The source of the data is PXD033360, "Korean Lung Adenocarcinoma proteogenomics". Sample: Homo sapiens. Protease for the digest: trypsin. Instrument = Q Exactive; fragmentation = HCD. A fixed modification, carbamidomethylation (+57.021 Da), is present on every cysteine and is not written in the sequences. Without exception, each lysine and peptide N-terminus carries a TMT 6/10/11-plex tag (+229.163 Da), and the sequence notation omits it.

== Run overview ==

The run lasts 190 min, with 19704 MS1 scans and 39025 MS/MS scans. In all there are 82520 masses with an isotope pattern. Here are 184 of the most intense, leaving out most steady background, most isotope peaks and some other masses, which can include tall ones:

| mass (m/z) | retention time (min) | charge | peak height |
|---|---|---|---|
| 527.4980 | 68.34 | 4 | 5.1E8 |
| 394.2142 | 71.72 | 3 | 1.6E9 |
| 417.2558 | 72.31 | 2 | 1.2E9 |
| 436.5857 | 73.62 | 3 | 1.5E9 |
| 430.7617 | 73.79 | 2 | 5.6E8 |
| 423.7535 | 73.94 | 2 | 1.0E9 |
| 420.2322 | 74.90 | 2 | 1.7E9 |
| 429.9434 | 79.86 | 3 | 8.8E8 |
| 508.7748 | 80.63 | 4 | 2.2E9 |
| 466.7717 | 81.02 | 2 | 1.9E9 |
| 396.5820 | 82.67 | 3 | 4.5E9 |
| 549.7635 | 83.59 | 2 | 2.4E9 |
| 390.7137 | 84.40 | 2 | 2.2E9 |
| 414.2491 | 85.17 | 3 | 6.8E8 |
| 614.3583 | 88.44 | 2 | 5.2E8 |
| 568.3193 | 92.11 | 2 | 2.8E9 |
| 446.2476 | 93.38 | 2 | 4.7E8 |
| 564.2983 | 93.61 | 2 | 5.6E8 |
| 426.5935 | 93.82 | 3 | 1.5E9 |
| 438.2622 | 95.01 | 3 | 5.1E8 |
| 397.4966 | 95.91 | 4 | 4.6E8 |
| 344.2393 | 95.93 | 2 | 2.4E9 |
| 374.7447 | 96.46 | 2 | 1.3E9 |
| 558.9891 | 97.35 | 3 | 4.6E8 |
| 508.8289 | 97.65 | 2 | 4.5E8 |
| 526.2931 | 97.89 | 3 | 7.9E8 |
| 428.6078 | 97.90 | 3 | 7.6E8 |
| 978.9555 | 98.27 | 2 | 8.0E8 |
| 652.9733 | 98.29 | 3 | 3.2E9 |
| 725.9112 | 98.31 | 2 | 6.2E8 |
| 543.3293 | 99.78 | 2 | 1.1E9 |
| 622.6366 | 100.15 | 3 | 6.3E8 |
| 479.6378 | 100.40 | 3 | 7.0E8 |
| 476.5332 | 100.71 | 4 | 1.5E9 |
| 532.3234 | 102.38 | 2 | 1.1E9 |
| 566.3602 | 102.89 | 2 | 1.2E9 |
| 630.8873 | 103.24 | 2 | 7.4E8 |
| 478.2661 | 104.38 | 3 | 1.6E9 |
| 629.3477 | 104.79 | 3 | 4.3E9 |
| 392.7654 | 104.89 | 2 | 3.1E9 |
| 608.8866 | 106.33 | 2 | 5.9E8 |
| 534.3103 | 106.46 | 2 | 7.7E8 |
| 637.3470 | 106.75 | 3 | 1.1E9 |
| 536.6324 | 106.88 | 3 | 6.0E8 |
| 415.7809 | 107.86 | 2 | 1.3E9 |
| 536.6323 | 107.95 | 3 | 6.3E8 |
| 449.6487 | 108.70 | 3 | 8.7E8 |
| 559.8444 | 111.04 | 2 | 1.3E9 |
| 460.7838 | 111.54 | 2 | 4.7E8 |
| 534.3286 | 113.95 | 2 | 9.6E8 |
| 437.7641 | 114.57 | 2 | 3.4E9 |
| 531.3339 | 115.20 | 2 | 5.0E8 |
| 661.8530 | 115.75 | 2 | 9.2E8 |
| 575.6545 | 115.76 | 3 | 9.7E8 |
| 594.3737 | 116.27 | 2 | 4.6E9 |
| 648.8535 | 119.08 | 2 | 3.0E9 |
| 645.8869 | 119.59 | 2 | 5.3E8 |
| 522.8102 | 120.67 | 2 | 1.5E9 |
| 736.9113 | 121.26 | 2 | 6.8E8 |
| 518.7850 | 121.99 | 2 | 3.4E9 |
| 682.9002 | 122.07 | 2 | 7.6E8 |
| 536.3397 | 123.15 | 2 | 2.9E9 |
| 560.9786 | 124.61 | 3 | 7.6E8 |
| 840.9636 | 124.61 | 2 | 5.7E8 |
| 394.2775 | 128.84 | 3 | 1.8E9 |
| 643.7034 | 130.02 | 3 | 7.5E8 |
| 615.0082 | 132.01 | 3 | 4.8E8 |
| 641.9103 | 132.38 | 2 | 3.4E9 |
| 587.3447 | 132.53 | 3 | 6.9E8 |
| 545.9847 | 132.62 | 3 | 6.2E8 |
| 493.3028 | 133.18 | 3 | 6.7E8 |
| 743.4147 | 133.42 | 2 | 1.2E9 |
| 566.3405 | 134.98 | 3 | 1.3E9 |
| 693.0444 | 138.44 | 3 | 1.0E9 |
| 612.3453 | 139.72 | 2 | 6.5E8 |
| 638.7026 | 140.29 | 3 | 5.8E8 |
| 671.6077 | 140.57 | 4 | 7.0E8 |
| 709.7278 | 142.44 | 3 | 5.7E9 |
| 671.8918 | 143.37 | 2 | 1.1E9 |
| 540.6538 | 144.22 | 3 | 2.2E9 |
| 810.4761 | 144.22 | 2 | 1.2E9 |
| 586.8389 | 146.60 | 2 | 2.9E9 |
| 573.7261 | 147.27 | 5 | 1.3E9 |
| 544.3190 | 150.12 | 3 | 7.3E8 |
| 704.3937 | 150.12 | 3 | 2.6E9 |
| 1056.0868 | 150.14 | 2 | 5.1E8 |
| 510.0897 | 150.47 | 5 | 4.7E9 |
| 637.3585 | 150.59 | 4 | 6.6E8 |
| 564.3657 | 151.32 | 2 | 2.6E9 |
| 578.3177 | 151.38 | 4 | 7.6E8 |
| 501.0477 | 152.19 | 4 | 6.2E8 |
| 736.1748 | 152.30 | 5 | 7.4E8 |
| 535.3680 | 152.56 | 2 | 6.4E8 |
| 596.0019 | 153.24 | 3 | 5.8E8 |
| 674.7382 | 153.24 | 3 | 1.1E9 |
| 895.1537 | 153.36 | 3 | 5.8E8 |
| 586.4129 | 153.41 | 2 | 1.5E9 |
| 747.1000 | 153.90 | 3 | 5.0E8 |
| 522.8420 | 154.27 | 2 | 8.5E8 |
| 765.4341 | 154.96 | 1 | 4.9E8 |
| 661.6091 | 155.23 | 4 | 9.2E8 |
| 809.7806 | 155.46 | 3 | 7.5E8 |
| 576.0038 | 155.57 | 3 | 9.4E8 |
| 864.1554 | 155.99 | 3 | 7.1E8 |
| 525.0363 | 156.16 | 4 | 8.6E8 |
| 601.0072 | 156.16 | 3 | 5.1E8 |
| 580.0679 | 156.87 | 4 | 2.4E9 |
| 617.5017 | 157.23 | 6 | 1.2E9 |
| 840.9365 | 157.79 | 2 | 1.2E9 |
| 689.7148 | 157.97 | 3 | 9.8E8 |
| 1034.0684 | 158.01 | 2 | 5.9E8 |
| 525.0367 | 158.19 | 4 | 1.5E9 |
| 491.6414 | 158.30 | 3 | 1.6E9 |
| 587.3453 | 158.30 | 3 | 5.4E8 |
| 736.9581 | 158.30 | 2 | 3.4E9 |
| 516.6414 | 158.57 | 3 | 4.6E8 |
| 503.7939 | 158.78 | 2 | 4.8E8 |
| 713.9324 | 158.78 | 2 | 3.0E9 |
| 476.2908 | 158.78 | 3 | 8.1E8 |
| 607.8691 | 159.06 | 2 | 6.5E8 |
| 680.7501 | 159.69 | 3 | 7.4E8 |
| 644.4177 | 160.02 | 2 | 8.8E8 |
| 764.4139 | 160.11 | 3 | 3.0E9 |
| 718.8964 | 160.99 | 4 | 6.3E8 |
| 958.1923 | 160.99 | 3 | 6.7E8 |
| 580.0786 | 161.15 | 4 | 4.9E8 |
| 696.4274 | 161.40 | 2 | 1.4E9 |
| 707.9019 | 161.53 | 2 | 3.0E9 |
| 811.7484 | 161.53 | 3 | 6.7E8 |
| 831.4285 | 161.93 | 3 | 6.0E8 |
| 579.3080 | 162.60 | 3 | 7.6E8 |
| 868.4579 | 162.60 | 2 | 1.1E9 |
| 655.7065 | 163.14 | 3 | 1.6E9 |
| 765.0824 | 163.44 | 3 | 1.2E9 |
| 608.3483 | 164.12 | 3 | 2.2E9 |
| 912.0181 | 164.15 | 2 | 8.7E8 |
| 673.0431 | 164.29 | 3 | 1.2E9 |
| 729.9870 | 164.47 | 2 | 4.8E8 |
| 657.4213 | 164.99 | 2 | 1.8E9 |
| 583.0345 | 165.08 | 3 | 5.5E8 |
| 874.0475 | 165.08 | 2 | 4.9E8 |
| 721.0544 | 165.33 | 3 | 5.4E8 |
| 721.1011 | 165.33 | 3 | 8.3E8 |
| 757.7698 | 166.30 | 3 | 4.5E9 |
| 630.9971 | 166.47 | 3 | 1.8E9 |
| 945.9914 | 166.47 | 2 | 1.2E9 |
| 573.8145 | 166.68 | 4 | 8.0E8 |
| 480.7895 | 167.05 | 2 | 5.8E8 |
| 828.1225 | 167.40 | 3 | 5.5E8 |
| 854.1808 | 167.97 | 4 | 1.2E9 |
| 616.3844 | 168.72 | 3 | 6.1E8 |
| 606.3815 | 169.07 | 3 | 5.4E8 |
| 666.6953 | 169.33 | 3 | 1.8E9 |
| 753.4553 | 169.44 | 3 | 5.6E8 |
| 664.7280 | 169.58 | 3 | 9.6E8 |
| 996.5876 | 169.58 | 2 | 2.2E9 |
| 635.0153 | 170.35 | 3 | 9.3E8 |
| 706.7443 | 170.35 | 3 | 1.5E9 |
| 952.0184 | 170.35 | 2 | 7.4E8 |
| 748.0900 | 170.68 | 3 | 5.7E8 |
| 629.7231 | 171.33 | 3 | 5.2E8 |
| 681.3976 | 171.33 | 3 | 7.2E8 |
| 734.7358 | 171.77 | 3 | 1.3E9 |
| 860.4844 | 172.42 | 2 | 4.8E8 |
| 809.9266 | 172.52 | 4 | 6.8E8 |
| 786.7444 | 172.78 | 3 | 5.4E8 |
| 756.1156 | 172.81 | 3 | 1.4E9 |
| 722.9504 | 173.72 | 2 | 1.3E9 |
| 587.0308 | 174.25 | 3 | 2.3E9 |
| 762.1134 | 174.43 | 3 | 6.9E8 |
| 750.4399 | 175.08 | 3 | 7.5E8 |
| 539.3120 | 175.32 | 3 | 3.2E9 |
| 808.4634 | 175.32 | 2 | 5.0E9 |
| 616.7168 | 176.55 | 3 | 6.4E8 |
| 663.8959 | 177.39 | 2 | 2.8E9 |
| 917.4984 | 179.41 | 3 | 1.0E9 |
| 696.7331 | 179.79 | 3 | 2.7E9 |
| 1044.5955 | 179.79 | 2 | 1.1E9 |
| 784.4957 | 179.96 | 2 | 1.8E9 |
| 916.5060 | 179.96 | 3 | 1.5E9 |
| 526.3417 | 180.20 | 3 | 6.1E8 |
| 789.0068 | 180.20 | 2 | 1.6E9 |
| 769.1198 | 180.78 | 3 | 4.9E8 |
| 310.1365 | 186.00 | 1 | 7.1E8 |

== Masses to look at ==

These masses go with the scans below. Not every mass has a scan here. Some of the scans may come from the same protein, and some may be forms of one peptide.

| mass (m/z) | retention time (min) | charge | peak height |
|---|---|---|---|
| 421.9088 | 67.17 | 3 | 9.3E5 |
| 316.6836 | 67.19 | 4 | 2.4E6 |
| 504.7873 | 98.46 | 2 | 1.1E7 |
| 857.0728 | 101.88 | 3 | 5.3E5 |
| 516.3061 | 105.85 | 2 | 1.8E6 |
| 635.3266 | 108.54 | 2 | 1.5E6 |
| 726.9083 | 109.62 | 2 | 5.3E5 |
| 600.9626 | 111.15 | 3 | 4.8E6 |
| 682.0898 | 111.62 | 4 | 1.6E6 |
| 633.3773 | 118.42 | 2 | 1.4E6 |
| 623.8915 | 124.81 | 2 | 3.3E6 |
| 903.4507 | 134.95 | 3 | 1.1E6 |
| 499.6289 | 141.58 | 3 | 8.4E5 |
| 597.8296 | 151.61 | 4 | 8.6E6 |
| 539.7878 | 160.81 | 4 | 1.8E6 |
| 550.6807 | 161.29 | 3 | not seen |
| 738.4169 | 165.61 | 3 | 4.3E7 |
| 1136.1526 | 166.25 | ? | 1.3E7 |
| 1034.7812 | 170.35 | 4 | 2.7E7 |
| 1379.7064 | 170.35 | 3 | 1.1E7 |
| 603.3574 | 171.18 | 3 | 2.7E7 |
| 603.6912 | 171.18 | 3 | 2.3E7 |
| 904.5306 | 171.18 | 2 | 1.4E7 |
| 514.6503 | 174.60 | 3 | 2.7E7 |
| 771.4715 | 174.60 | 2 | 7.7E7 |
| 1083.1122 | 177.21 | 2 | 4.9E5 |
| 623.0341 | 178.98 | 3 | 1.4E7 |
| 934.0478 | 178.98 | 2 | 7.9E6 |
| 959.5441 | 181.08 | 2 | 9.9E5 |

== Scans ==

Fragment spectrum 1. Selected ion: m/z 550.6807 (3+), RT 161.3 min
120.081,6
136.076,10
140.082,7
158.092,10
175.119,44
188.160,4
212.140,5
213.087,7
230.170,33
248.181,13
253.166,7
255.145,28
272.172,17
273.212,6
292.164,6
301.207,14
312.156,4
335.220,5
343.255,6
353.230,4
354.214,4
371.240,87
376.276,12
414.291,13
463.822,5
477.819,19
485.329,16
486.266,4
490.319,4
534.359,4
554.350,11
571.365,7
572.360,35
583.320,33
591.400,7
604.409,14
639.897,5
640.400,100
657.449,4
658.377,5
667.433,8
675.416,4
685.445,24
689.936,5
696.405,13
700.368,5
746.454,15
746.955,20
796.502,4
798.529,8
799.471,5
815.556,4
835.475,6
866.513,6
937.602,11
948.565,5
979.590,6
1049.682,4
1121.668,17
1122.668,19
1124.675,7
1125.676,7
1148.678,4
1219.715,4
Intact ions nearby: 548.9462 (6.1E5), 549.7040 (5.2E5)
Peptide call: AIASLLRLPDVPR
Certainty: 0.99
Peaks accounted for:
b10²⁺ 640.400
y3 371.240
y1 175.119
b4 572.360
y5 583.320
cleaved tag 230.170
y2-NH3 255.145
b5 685.445
b7²⁺ 477.819
y2 272.172
b3 485.329
b1 301.207
b2 414.291
y6 696.405
b4-H2O 554.350
b7-NH3 937.602
y1-NH3 158.092
b5-H2O 667.433
b6 798.529
internal PD 213.087
y5²⁺ 292.164
y7-NH3 835.475
a1 273.212
b11²⁺ 689.936
y8-NH3 948.565
y4 486.266
y10-NH3 1148.678
y3-NH3 354.214
y3-H2O 353.230
internal PDV 312.156
y11-NH3 1219.715
y12²⁺ 675.416
a5 657.449
b8²⁺ 534.359

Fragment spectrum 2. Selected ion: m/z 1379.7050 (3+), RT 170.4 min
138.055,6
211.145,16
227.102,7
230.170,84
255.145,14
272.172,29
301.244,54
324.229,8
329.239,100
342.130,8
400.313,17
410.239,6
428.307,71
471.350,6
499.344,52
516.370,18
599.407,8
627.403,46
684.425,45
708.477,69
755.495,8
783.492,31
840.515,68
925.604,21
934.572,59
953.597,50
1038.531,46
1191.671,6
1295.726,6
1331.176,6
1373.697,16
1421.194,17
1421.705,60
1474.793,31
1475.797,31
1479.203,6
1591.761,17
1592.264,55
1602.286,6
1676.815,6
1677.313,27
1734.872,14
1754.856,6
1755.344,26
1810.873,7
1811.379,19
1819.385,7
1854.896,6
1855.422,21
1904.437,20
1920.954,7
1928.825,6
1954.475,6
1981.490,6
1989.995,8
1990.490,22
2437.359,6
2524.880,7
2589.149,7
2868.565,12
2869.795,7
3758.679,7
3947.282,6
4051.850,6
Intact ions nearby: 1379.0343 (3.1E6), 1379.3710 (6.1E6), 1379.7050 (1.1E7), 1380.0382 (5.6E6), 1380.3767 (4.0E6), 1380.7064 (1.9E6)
Peptide call: VVAQGVGIPEDSIFTMADRGECVPGEQEPEPILIPR at M+2
Certainty: 0.85
Other candidates: VVAQGVGIPEDSIFTMADRGECVPGEQ[+0.9840]EPEPILIPR at M+1, probability 0.05
Peaks accounted for (first sequence):
b1 329.239
cleaved tag 230.170
b2 428.307
y6 708.477
b7 840.515
y25²⁺ iso1 1421.705
y8 934.572
b28-H2O²⁺ 1592.264
a1 301.244
b3 499.344
b8 953.597
b4 627.403
y18²⁺ 1038.531
b5 684.425
y13 iso1 1475.797
b6 783.492
y13 1474.793
y2 272.172
y30²⁺ iso1 1677.313
y32²⁺ iso1 1755.344
a8 925.604
b32-NH3²⁺ iso1 1811.379
a2 400.313
y25²⁺ 1421.194
y28²⁺ 1591.761
internal IP 211.145
y2-NH3 255.145
internal PIL 324.229
a4 599.407
a6 755.495
internal PED 342.130
b32-NH3²⁺ 1810.873
b32²⁺ 1819.385
internal PE 227.102
y30²⁺ 1676.815
y10 1191.671
y32²⁺ 1754.856
a3 471.350
b23²⁺ 1331.176

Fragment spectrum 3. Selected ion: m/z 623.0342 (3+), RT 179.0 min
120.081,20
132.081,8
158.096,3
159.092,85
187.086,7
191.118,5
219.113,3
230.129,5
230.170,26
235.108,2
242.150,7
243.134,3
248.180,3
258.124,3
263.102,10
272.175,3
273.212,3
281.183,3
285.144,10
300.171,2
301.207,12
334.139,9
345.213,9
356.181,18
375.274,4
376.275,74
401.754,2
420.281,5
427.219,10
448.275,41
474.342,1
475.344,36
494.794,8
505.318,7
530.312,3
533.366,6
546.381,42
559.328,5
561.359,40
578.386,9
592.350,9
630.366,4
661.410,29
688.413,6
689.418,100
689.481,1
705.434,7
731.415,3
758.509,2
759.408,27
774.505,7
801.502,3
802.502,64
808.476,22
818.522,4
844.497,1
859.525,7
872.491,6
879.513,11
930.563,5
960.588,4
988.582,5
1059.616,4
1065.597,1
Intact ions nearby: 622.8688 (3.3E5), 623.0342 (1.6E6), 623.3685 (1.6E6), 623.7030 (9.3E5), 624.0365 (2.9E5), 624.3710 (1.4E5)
Peptide call: AFIQLWAFDAVK
Certainty: 0.99
Peaks accounted for:
b4 689.418
imm(W) 159.092
y1 376.275
b5 802.502
y3 546.381
b2 448.275
b3 561.359
y2 475.344
y4 661.410
cleaved tag 230.170
y5 808.476
imm(F) 120.081
b1 301.207
y6 879.513
internal FD 263.102
internal AFD 334.139
a5 774.505
internal IQ 242.150
a3 533.366
b6 988.582
internal AF-CO 191.118
a2 420.281
internal WA-CO 230.129
b7 1059.616
a6 960.588
internal WA 258.124
internal AF 219.113
a1 273.212
internal LW-CO 272.175
internal LW 300.171
internal FD-CO 235.108
y7 1065.597

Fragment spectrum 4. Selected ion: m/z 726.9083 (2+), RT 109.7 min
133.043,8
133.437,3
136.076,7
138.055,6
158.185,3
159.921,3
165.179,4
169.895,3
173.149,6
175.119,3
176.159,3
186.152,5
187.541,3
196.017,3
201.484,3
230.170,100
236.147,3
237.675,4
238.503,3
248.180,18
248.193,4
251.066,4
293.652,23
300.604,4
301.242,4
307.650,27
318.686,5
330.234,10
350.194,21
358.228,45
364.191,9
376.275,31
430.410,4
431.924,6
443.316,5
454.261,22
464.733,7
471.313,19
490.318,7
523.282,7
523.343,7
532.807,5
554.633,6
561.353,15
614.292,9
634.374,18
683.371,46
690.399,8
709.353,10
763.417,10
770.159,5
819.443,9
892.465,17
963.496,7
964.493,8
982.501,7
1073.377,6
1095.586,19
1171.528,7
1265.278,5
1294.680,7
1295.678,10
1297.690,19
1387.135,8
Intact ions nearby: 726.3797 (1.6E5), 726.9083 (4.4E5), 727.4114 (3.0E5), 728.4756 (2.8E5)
Peptide call: QIYEEANK
Certainty: 0.99
Peaks accounted for:
cleaved tag 230.170
b1 358.228
y1 376.275
y7 1095.586
b2 471.313
b3 634.374
b5 892.465
y3 561.353
b4 763.417
a1 330.234
y5 819.443
y4 690.399
y6-H2O 964.493
y6 982.501
b6 963.496
imm(Y) 136.076
y2 490.318
a2 443.316

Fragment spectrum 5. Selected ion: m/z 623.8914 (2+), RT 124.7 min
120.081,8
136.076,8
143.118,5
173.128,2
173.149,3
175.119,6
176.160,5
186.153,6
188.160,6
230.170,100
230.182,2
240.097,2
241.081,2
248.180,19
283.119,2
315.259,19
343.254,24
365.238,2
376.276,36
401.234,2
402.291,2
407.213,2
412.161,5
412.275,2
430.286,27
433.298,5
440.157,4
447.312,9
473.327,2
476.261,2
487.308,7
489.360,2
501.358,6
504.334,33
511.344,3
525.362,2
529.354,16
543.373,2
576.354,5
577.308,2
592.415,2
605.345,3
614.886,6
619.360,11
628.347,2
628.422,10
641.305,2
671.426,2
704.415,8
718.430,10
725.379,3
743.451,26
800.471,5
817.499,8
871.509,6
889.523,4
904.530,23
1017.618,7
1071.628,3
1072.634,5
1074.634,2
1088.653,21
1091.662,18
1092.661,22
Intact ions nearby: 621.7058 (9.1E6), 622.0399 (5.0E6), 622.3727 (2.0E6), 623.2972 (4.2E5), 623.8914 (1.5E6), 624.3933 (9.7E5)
Peptide call: LSVVDQK
Certainty: 0.99
Peaks accounted for:
cleaved tag 230.170
y1 376.276
y2 504.334
b2 430.286
b5 743.451
b1 343.254
y6 904.530
a1 315.259
b3 529.354
y3 619.360
y4 718.430
b4 628.422
y5 817.499
y2-NH3 487.308
a3 501.358
b6 871.509
prec-H2O²⁺ 614.886
y5-NH3 800.471
b3-H2O 511.344
b2-H2O 412.275
a2 402.291

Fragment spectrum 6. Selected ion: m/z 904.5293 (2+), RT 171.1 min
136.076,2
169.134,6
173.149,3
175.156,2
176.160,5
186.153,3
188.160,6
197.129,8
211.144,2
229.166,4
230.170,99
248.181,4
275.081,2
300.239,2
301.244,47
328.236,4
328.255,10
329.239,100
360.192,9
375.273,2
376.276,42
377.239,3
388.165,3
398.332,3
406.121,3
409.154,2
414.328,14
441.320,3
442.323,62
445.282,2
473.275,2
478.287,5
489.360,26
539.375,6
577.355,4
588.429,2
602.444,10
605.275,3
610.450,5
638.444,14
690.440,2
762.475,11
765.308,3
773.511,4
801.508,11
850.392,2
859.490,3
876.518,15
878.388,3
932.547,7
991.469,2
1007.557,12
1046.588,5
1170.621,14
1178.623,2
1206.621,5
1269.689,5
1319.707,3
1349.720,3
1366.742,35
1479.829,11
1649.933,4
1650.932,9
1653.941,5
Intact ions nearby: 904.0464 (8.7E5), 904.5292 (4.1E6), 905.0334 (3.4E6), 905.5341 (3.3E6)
Peptide call: VLPVYMNCLLK
Certainty: 0.99
Peaks accounted for:
b1 329.239
cleaved tag 230.170
b2 442.323
a1 301.244
y1 376.276
y9 1366.742
y2 489.360
y5 876.518
y7 1170.621
a2 414.328
b4 638.444
y6 1007.557
y4 762.475
y10 1479.829
b5 801.508
y3 602.444
internal PVY 360.192
internal PV 197.129
b6 932.547
internal PV-CO 169.134
b3 539.375
b7 1046.588
b8 1206.621
a4 610.450
y8 1269.689
a5 773.511
internal PVYMNC 765.308
b9 1319.707
internal MNC 406.121
internal PVYMN 605.275
internal NCL 388.165
y5-NH3 859.490
y9-NH3 1349.720
a8 1178.623
imm(Y) 136.076
internal NC 275.081
internal LP 211.144
internal YMN 409.154
internal LPVY 473.275

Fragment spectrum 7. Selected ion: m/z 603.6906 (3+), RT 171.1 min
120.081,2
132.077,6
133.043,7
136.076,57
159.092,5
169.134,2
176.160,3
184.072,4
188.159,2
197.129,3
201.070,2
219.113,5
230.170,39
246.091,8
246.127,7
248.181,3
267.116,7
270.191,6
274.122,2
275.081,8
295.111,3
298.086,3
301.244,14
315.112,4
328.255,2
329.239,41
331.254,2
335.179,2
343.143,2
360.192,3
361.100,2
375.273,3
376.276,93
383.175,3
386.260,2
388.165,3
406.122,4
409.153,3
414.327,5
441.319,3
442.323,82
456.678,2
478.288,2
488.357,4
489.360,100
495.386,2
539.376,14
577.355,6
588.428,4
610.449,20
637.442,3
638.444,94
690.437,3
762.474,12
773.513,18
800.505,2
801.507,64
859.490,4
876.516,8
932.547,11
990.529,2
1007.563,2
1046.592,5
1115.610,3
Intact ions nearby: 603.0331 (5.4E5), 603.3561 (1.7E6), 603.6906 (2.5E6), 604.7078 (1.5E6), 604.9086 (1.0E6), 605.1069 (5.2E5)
Peptide call: VLPVYMNCLLK at M+1
Certainty: 0.99
Peaks accounted for:
y2 489.360
b4 638.444
y1 376.276
b2 442.323
b5 801.507
imm(Y) 136.076
b1 329.239
cleaved tag 230.170
a4 610.449
a5 773.513
b3 539.376
a1 301.244
y4 762.474
b6 932.547
y5 876.516
internal MN 246.091
internal NC 275.081
internal CL-CO 246.127
imm(C(cam)) 133.043
internal YM-CO 267.116
b7 1046.592
a2 414.327
y5-NH3 859.490
internal MNC 406.122
internal PV 197.129
internal YM 295.111
internal YMN 409.153
internal NCL 388.165
internal PVY 360.192
internal PV-CO 169.134
y6-NH3 990.529
y6 1007.563
internal CL 274.122

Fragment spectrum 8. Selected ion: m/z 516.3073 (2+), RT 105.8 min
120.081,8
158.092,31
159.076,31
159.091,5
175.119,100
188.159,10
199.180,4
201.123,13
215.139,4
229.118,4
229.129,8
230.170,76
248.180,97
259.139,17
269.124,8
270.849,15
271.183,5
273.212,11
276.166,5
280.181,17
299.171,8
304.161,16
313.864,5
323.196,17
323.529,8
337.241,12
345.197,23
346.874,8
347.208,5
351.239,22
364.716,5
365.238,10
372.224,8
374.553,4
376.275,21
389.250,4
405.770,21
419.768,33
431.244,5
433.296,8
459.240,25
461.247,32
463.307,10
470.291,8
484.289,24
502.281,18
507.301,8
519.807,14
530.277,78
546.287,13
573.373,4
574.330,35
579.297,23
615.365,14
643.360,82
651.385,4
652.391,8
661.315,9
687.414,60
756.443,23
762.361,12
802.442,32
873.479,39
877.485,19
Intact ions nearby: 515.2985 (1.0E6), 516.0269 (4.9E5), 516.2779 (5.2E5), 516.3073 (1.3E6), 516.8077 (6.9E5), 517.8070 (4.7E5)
Peptide call: DNALLTR
Certainty: 0.99
Peaks accounted for:
y1 175.119
b4 643.360
b3 530.277
cleaved tag 230.170
y6 687.414
y1-NH3 158.092
b2 459.240
b5 756.443
b1 345.197
a3 502.281
y2-NH3 259.139
a4 615.365
y3-NH3 372.224
internal NAL 299.171
prec-H2O²⁺ 507.301
y2 276.166
a2 431.244
y5 573.373
y3 389.250

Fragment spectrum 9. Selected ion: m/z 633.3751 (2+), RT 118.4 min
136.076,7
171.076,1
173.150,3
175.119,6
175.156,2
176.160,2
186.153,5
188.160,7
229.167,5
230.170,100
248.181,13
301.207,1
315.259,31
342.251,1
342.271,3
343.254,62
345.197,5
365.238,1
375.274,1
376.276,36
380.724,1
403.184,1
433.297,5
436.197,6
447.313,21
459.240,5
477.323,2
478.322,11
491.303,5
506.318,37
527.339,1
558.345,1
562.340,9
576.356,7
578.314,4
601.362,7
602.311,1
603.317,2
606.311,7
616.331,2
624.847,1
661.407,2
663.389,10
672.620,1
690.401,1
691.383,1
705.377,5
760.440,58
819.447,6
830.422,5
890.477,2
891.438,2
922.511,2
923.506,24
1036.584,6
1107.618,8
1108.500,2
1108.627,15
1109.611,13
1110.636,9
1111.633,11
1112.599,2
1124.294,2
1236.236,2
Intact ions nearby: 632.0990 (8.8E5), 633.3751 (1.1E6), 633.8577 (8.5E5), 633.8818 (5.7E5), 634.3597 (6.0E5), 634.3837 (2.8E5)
Peptide call: LYPSEAK
Certainty: 0.90
Peaks accounted for:
cleaved tag 230.170
b1 343.254
y5 760.440
b2 506.318
y1 376.276
a1 315.259
y6 923.506
y2 447.313
a2 478.322
y4 663.389
imm(Y) 136.076
y3 576.356
b5 819.447
b6 890.477
b4 690.401
y5²⁺ 380.724
y3-H2O 558.345

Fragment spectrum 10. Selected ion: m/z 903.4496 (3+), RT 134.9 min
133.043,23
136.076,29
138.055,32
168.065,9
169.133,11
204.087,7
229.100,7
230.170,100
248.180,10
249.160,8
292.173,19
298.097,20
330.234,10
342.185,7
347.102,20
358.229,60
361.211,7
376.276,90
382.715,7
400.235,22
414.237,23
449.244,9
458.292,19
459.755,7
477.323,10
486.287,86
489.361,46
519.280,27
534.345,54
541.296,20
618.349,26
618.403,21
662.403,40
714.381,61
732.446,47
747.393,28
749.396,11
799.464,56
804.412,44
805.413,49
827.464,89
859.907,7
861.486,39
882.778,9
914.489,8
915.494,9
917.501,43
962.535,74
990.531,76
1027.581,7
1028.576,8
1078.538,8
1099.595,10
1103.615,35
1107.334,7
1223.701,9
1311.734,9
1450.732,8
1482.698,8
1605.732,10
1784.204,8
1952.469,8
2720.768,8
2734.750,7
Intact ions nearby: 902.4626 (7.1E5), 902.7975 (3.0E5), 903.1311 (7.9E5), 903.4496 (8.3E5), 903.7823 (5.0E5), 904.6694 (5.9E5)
Peptide call: QQPMIYICGECHTENEIK
Certainty: 0.99
Peaks accounted for:
cleaved tag 230.170
y1 376.276
b5 827.464
b2 486.287
b6 990.531
y6 962.535
b4 714.381
b1 358.229
y4 732.446
y2 489.361
y5 861.486
b7 1103.615
imm(Y) 136.076
imm(C(cam)) 133.043
y3 618.403
internal CGE 347.102
y7-H2O²⁺ 541.296
internal CH 298.097
a2 458.292
y11 1605.732
y7 1099.595
a1 330.234
y12²⁺ 859.907
internal PM 229.100
internal PMI 342.185
Probably mixed in: MSAVEGICTSESPVIDHQGTK, charge 3, m/z 902.13; its peaks: y2 477.323, b3 519.280, y3 534.345, b4 618.349, y4 662.403, b5 747.393, y5 799.464, b6 804.412, y6 914.489, b7 917.501, y7 1027.581, y9 1223.701

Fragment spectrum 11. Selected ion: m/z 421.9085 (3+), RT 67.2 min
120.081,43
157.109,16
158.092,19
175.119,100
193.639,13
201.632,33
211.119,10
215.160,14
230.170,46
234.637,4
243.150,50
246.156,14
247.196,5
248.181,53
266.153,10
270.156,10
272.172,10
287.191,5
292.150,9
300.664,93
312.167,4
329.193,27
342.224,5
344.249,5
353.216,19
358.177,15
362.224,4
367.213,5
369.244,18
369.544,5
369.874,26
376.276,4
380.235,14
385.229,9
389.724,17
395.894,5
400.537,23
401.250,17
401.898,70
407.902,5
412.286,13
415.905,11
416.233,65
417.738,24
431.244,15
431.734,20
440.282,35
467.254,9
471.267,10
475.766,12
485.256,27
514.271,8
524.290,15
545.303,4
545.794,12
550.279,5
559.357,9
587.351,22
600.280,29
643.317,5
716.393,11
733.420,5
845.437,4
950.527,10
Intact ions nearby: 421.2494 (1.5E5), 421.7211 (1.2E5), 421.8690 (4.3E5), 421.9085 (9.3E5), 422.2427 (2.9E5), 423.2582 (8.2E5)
Peptide call: RAFEEARR
Certainty: 0.95
Peaks accounted for:
y1 175.119
prec-NH3³⁺ 416.233
cleaved tag 230.170
imm(F) 120.081
b2-NH3 440.282
y3²⁺ 201.632
b3-NH3 587.351
b5²⁺ 431.734
y1-NH3 158.092
y1-H2O 157.109
b1²⁺ 193.639
prec-H2O³⁺ 415.905
b4-NH3 716.393
y4²⁺ 266.153
b6²⁺ 467.254
y3-NH3 385.229
y4-NH3 514.271
y5-NH3 643.317
b4 733.420
b4²⁺ 367.213
b7²⁺ 545.303
b5-NH3 845.437

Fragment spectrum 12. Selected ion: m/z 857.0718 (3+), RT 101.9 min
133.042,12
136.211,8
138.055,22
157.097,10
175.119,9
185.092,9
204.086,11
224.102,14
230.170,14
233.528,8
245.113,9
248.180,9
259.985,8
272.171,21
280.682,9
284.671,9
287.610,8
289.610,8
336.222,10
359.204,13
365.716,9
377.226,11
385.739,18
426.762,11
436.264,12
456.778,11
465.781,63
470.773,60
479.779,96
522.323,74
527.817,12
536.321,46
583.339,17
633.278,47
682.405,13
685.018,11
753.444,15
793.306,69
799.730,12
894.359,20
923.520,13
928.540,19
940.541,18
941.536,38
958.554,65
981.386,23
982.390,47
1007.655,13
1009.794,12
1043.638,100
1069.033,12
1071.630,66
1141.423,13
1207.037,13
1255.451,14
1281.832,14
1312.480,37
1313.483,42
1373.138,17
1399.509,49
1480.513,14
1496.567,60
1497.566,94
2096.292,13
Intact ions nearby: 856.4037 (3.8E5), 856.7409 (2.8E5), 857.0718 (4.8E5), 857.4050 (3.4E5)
Peptide call: DRVVATSLPSGGGCSTCGGCSPR at M+2
Certainty: 0.99
Peaks accounted for:
a8 1043.638
b7²⁺ 479.779
y15 iso1 1497.566
y7 793.306
b8 1071.630
b7 958.554
b7-H2O²⁺ 470.773
y15 1496.567
y14 1399.509
y9 iso1 982.390
y6 633.278
b8²⁺ 536.321
y13 iso1 1313.483
y13 1312.480
y9 981.386
y2 272.171
y8 894.359
b5²⁺ 385.739
b7-H2O 940.541
b3-NH3 583.339
b5-NH3 753.444
cleaved tag 230.170
y12 1255.451
b4-NH3 682.405
y3 359.204
y10 1141.423
imm(C(cam)) 133.042
b6²⁺ 436.264
b5-NH3²⁺ 377.226
internal PS-CO 157.097
y1 175.119
internal PS 185.092

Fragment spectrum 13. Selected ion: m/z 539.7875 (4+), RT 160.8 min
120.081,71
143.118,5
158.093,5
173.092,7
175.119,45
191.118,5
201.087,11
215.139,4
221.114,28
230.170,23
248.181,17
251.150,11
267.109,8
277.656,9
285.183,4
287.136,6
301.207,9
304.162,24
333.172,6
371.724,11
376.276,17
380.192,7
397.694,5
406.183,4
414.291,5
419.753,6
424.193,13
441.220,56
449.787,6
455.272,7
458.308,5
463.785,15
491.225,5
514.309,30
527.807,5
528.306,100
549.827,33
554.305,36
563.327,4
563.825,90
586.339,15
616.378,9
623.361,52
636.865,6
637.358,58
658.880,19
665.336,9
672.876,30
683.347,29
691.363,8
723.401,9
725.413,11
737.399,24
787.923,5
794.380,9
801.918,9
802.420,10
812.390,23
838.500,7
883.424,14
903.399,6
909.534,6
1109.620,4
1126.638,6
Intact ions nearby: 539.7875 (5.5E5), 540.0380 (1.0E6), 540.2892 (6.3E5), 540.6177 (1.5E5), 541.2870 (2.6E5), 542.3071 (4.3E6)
Peptide call: ALGDRLAEAFAEELHER
Certainty: 0.99
Peaks accounted for:
b8²⁺ 528.306
b9²⁺ 563.825
imm(F) 120.081
b10²⁺ 637.358
y3 441.220
y1 175.119
y4 554.305
b11²⁺ 672.876
y5 683.347
y3²⁺ 221.114
y2 304.162
b12²⁺ 737.399
cleaved tag 230.170
y6 812.390
b4 586.339
b7²⁺ 463.785
y7 883.424
y3-NH3 424.193
internal AE 201.087
b5-NH3 725.413
b5²⁺ 371.724
internal LH 251.150
b13²⁺ iso1 802.420
y4²⁺ 277.656
b13²⁺ 801.918
y5-H2O 665.336
b1 301.207
y6-H2O 794.380
internal HE 267.109
b6-NH3 838.500
internal ELH 380.192
b7-NH3²⁺ 455.272
internal AE-CO 173.092
b9 1126.638
b6-NH3²⁺ 419.753
y2-NH3 287.136
b7-NH3 909.534
y5-H2O²⁺ 333.172
y1-NH3 158.093
b2 414.291
y6-H2O²⁺ 397.694
b9-NH3 1109.620

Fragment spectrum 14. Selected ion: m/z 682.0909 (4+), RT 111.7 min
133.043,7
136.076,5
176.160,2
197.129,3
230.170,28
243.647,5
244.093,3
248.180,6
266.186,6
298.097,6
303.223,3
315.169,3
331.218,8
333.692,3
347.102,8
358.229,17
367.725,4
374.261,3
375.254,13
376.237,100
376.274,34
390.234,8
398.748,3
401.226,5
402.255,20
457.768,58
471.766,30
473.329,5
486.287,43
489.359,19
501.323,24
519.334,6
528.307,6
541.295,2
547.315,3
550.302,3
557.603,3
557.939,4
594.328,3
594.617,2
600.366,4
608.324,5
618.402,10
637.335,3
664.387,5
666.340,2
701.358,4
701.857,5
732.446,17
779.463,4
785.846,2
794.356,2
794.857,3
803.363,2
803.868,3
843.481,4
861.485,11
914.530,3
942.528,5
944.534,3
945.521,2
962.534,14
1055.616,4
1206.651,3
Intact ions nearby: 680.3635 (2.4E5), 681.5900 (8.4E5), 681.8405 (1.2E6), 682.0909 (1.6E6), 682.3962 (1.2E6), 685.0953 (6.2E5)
Peptide call: QQPM[+15.9949]IYICGECHTENEIK at M+1
Certainty: 0.85
Other candidates: QQP[+15.9949]MIYICGECHTENEIK at M+1, probability 0.05
Peaks accounted for (first sequence):
b2 486.287
y1 376.274
cleaved tag 230.170
y2 489.359
y4 732.446
b1 358.229
y6 962.534
y5 861.485
y3 618.402
internal CGE 347.102
imm(C(cam)) 133.043
b6-CH4SO 942.528
imm(Y) 136.076
b5-CH4SO 779.463
y5-H2O 843.481
y11²⁺ iso1 803.868
y11-NH3²⁺ 794.857
y7²⁺ 550.302
y7-H2O²⁺ 541.295
y11-H2O²⁺ 794.356
y11²⁺ 803.363

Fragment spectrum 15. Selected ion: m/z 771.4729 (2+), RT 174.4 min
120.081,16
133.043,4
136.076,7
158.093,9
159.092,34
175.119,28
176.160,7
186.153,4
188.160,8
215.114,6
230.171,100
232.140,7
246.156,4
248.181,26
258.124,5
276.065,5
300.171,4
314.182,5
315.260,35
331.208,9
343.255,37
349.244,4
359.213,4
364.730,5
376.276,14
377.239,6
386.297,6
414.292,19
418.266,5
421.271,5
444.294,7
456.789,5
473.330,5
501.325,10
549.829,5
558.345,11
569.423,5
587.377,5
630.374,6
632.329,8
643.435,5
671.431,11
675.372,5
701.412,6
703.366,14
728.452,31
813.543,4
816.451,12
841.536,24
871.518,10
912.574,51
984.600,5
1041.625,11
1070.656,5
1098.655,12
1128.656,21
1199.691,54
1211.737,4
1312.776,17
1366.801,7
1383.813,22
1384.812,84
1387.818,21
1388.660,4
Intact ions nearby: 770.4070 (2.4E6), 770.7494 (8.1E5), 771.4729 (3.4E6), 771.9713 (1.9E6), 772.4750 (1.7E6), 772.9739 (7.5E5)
Peptide call: IASGLGLAWIVGR
Certainty: 0.99
Peaks accounted for:
cleaved tag 230.171
y12 1199.691
b8 912.574
b1 343.255
a1 315.260
imm(W) 159.092
b6 728.452
y1 175.119
b7 841.536
y11 1128.656
b2 414.292
b9 1098.655
b4 558.345
y10 1041.625
b5 671.431
b3 501.325
y8 871.518
y1-NH3 158.093
y3 331.208
y2 232.140
y4 444.294
a2 386.297
y5 630.374
y6 701.412
y2-NH3 215.114
a5 643.435
y3-NH3 314.182
a9 1070.656
a3 473.330
internal AW 258.124
y9 984.600
a7 813.543
internal WI 300.171
b10 1211.737

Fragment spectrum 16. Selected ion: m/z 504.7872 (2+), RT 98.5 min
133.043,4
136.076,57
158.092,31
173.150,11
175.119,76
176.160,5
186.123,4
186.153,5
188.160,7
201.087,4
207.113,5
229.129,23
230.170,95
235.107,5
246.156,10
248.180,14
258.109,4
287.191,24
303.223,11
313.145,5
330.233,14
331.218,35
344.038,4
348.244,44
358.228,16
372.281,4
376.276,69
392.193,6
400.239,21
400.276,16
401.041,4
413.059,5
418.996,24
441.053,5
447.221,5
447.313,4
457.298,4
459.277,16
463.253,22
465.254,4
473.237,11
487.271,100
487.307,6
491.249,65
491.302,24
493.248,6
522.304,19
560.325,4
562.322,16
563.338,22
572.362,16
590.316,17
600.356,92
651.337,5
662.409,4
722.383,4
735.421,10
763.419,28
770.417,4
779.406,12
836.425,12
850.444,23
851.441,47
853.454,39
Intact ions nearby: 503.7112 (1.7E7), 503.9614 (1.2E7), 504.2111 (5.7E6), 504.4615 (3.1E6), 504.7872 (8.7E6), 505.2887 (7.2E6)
Peptide call: GAELYAR
Certainty: 0.99
Peaks accounted for:
b3 487.271
cleaved tag 230.170
b4 600.356
y1 175.119
imm(Y) 136.076
y1-NH3 158.092
b5 763.419
b1 287.191
y2-NH3 229.129
y4 522.304
b2 358.228
a4 572.362
a3 459.277
a2 330.233
y2 246.156
a5 735.421
y3-NH3 392.193
y6 722.383

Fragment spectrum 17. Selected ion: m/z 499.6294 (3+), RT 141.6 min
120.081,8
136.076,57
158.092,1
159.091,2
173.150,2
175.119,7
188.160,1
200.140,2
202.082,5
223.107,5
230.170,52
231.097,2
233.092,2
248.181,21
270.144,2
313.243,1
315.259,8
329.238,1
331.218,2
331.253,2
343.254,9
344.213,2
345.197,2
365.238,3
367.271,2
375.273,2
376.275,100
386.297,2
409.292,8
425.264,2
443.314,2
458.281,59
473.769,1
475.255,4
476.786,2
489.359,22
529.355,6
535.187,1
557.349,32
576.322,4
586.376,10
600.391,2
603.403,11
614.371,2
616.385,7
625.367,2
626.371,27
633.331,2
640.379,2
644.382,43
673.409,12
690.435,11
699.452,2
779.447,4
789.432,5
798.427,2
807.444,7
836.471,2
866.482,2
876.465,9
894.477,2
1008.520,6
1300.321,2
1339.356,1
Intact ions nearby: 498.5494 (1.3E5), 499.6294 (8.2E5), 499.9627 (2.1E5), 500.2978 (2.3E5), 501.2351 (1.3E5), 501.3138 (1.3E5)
Peptide call: IDVSYSNIK
Certainty: 0.99
Peaks accounted for:
y1 376.275
b2 458.281
imm(Y) 136.076
cleaved tag 230.170
b4 644.382
b3 557.349
b4-H2O 626.371
y2 489.359
y4-NH3 673.409
y4 690.435
y3 603.403
y3-NH3 586.376
b6-H2O 876.465
b1 343.254
a1 315.259
a4 616.385
b5 807.444
a3 529.355
b7 1008.520
b5-H2O 789.432
internal SN 202.082
a5 779.447
b6 894.477
y5-NH3 836.471
a6 866.482

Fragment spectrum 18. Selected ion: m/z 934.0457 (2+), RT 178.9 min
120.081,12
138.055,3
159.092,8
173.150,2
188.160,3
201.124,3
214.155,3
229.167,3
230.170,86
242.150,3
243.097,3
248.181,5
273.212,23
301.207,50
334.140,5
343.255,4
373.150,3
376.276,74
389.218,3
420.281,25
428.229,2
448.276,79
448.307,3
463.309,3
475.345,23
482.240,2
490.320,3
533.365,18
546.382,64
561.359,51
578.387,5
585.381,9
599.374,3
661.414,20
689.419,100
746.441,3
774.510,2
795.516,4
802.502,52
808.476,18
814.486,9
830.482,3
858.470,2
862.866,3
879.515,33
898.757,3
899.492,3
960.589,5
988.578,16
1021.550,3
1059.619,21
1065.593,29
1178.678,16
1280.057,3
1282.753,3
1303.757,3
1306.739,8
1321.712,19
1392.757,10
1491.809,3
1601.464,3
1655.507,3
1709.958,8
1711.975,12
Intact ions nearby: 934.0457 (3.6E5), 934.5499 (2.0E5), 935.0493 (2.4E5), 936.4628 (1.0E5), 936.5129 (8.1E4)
The same neutral mass as scan 3, in a different charge state and at about the same time. Shared peaks include that scan's b7, y1, y2, y3, y4, y5, y6 and y7.
Peptide call: AFIQLWAFDAVK
Certainty: 0.99
Peaks accounted for:
b4 689.419
cleaved tag 230.170
b2 448.276
y1 376.276
y3 546.382
b5 802.502
b3 561.359
b1 301.207
y6 879.515
y7 1065.593
a2 420.281
y2 475.345
a1 273.212
b7 1059.619
y4 661.414
b9 1321.712
a3 533.365
y5 808.476
b6 988.578
y8 1178.678
imm(F) 120.081
b10 1392.757
imm(W) 159.092
y9 1306.739
a6 960.589
internal AFD 334.140
b11 1491.809
internal IQ 242.150
internal IQ-CO 214.155
internal FIQ 389.218
internal QLW 428.229
a5 774.510

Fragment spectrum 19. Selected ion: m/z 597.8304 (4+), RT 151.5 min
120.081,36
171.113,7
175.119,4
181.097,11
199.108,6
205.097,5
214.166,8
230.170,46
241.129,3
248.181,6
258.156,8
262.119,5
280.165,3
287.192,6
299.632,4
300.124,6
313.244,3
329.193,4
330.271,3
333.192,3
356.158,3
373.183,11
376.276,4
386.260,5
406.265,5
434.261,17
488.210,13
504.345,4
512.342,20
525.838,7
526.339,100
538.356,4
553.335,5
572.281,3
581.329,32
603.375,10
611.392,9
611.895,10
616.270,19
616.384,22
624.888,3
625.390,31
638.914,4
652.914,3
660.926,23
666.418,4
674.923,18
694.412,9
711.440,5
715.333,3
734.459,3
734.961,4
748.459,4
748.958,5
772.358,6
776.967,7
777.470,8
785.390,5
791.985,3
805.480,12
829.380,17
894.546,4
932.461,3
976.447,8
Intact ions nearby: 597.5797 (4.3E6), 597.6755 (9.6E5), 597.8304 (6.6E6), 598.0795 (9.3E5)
Peptide call: GFFIKPTVFGGVQDDM[+15.9949]R
Certainty: 0.90
Peaks accounted for:
b5²⁺ 526.339
cleaved tag 230.170
imm(F) 120.081
b3 581.329
b7²⁺ 625.390
b7-H2O²⁺ 616.384
y5-CH4SO 616.270
b8²⁺ 674.923
y8-CH4SO 829.380
b2 434.261
y4-CH4SO 488.210
b11²⁺ 805.480
y3-CH4SO 373.183
internal PT-H2O 181.097
b4 694.412
y2-CH4SO 258.156
b10²⁺ iso1 777.470
y9-CH4SO 976.447
internal PT-CO 171.113
b10²⁺ 776.967
internal PT 199.108
b1 287.192
y7-CH4SO 772.358
a3 553.335
a2 406.265
internal FGG 262.119
internal FG 205.097
b9²⁺ iso1 748.958
b9²⁺ 748.459
y1 175.119
a4 666.418
y6-CH4SO 715.333

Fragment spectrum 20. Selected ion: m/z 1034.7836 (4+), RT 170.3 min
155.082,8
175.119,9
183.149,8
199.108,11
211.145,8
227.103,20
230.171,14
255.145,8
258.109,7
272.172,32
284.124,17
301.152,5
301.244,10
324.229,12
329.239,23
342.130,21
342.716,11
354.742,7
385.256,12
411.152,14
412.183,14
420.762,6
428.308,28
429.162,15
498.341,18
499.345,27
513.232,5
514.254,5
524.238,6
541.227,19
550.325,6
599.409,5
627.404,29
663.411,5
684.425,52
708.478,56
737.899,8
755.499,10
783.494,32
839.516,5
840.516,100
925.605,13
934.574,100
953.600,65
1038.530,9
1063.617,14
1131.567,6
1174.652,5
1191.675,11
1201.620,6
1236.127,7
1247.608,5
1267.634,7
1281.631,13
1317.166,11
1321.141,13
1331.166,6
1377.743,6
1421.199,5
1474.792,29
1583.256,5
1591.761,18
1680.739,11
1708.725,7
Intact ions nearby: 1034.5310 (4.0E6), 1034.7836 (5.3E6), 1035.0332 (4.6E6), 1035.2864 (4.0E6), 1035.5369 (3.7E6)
Peptide call: VVAQGVGIPEDSIFTMADRGECVPGEQEPEPILIPR at M+1
Certainty: 0.99
Peaks accounted for:
y8 934.574
b7 840.516
b8 953.600
y6 708.478
b5 684.425
b6 783.494
y2 272.172
b4 627.404
y13 1474.792
b2 428.308
b3 499.345
b1 329.239
internal PED 342.130
internal PE 227.103
internal PGEQE 541.227
y4 498.341
y28²⁺ 1591.761
internal PGE 284.124
internal PEDS 429.162
internal PGEQ 412.183
y9 1063.617
cleaved tag 230.171
a8 925.605
b22²⁺ 1281.631
y23²⁺ 1321.141
y3 385.256
internal PIL 324.229
internal PE-CO 199.108
y10 1191.675
a6 755.499
a1 301.244
y1 175.119
y18²⁺ 1038.530
internal IP-CO 183.149
internal IP 211.145
y13²⁺ 737.899
internal PG 155.082
y2-NH3 255.145
y6²⁺ 354.742
internal EQ 258.109
internal PEPIL 550.325
b23²⁺ 1331.166
y20²⁺ 1131.567
y12 1377.743
b21²⁺ 1201.620
y22²⁺ 1247.608
y25²⁺ 1421.199
y10-NH3 1174.652
y28-NH3²⁺ 1583.256
a4 599.409
internal PEPILI 663.411

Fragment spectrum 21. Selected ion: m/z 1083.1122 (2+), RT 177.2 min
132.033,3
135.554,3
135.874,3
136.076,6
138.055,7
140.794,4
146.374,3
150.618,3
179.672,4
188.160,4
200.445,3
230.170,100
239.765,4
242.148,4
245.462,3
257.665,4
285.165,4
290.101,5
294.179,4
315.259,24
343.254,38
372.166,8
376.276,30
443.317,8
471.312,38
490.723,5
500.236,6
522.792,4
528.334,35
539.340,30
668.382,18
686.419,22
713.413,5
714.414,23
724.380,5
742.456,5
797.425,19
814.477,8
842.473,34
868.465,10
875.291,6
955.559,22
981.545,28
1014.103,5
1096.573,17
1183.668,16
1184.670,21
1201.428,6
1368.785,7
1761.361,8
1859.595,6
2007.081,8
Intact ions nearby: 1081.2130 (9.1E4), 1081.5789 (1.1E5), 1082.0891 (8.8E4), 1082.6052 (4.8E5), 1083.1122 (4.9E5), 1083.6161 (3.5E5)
Peptide call: LQGWQLIDLAEEYK at M+1
Certainty: 0.99
Peaks accounted for:
cleaved tag 230.170
b2 471.312
b1 343.254
b3 528.334
b5 842.473
y2 539.340
y1 376.276
y6 981.545
a1 315.259
b4 714.414
b6 955.559
a4 686.419
b8 iso1 1184.670
y4 797.425
y3 668.382
y7 1096.573
b8 1183.668
y5 868.465
internal QGW 372.166
a2 443.317
a5 814.477
imm(Y) 136.076
internal QL 242.148

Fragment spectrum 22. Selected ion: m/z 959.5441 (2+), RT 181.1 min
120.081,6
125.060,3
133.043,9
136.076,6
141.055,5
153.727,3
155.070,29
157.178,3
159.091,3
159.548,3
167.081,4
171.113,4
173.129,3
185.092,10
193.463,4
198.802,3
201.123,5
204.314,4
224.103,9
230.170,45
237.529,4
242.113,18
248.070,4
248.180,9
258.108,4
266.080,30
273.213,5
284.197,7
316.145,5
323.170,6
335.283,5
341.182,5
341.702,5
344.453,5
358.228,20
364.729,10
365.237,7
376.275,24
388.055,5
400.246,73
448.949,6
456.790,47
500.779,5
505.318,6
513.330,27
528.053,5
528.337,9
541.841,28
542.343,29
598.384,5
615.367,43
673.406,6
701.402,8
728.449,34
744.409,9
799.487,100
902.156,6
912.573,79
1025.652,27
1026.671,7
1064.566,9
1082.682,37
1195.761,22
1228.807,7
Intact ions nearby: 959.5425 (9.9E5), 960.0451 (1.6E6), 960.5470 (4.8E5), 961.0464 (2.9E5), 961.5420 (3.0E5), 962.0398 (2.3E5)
Peptide call: GALGSIALLGLVGTTVCS
Certainty: 0.99
Peaks accounted for:
b7 799.487
b8 912.573
cleaved tag 230.170
b5 615.367
b10 1082.682
b6 728.449
y2 266.080
b9 1025.652
b11 1195.761
b2 358.228
b4 528.337
imm(C(cam)) 133.043
internal LLG 284.197
internal SI 201.123
y2-H2O 248.070
internal LG 171.113
internal SI-CO 173.129

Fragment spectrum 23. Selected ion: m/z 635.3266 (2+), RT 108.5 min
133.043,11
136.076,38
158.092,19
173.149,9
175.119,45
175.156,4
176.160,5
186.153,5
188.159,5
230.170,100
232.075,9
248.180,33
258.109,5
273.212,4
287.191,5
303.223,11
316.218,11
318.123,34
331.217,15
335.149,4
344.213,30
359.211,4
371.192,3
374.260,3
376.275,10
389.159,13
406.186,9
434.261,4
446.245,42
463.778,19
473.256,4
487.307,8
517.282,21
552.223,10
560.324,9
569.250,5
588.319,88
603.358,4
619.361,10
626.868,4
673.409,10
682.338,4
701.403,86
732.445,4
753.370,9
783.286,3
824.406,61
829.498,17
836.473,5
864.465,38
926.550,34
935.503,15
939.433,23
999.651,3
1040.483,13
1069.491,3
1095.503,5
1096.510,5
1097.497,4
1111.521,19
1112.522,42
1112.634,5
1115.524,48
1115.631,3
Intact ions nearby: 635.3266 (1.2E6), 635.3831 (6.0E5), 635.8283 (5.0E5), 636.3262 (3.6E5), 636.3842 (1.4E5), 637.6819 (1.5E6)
Peptide call: TDAALYACR
Certainty: 0.99
Peaks accounted for:
cleaved tag 230.170
b4 588.319
b5 701.403
y7 824.406
y1 175.119
b2 446.245
imm(Y) 136.076
b6 864.465
y2-NH3 318.123
y8 939.433
b3 517.282
y1-NH3 158.092
b7 935.503
b1 331.217
y3-NH3 389.159
imm(C(cam)) 133.043
a1 303.223
a5 673.409
y4-NH3 552.223
y3 406.186
internal AC 232.075
y6 753.370
a4 560.324
a6 836.473
y4 569.250
internal DAA 258.109
y2 335.149
y5 682.338
internal DAAL 371.192

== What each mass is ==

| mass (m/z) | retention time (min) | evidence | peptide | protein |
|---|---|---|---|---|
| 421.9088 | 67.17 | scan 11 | RAFEEARR | NEXN |
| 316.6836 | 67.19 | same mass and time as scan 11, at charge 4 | RAFEEARR | NEXN |
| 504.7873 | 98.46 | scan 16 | GAELYAR | SYNPO |
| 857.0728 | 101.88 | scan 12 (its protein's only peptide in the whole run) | DRVVATSLPSGGGCSTCGGCSPR at M+2 | SIGLEC1 (rests on one peptide) |
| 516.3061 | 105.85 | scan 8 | DNALLTR | NAB1 |
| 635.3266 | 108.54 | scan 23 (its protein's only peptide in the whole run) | TDAALYACR | SIGLEC1 (rests on one peptide) |
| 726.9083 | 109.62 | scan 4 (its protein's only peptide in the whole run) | QIYEEANK | CRNKL1 (rests on one peptide) |
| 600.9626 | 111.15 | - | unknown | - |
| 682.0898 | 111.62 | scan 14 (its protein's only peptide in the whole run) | QQPM[+15.9949]IYICGECHTENEIK at M+1 (site uncertain) | POLR2K (rests on one peptide) |
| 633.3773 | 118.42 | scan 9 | LYPSEAK | NAB1 |
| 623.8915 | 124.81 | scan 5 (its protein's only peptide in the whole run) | LSVVDQK | UTP3 (rests on one peptide) |
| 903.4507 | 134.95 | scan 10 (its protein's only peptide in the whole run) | QQPMIYICGECHTENEIK | POLR2K (rests on one peptide) |
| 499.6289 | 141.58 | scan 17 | IDVSYSNIK | SEC24D |
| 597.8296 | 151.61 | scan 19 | GFFIKPTVFGGVQDDM[+15.9949]R | ALDH1B1 |
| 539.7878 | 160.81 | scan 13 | ALGDRLAEAFAEELHER | MTR |
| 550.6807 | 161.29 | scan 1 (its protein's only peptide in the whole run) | AIASLLRLPDVPR | SLC67A1 (rests on one peptide) |
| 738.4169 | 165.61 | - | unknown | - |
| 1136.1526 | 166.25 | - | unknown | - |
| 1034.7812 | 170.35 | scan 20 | VVAQGVGIPEDSIFTMADRGECVPGEQEPEPILIPR at M+1 | AMBP |
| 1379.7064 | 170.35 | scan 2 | VVAQGVGIPEDSIFTMADRGECVPGEQEPEPILIPR at M+2 | AMBP |
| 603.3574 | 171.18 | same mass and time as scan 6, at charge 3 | VLPVYMNCLLK | SEC24D |
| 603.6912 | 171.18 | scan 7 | VLPVYMNCLLK at M+1 | SEC24D |
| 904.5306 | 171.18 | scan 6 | VLPVYMNCLLK | SEC24D |
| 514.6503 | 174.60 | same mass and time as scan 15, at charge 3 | IASGLGLAWIVGR | MGST3 |
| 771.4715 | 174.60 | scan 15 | IASGLGLAWIVGR | MGST3 |
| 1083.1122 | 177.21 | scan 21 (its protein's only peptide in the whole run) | LQGWQLIDLAEEYK at M+1 | MTMR6 (rests on one peptide) |
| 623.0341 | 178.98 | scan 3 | AFIQLWAFDAVK | AMBP |
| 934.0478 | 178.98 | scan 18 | AFIQLWAFDAVK | AMBP |
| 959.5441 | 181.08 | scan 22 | GALGSIALLGLVGTTVCS | MGST3 |

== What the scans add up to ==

- Scans 2, 3, 18 and 20: 2 peptides of Protein AMBP (AMBP, P02760). These scans cover residues 167-202 and 298-309 of its 352 residues.
- Scans 6, 7 and 17: 2 peptides of Protein transport protein Sec24D (SEC24D, O94855). These scans cover residues 446-454 and 841-851 of its 1032 residues.
- Scans 8 and 9: 2 peptides of NGFI-A-binding protein 1 (NAB1, Q13506). These scans cover residues 287-293 and 448-454 of its 487 residues.
- Scans 12 and 23: 2 peptides of Sialoadhesin (SIGLEC1, Q9BZZ2). These scans cover residues 640-662 and 767-775 of its 1709 residues.
- Scans 15 and 22: 2 peptides of Glutathione S-transferase 3, mitochondrial (MGST3, O14880). These scans cover residues 85-97 and 115-132 of its 152 residues.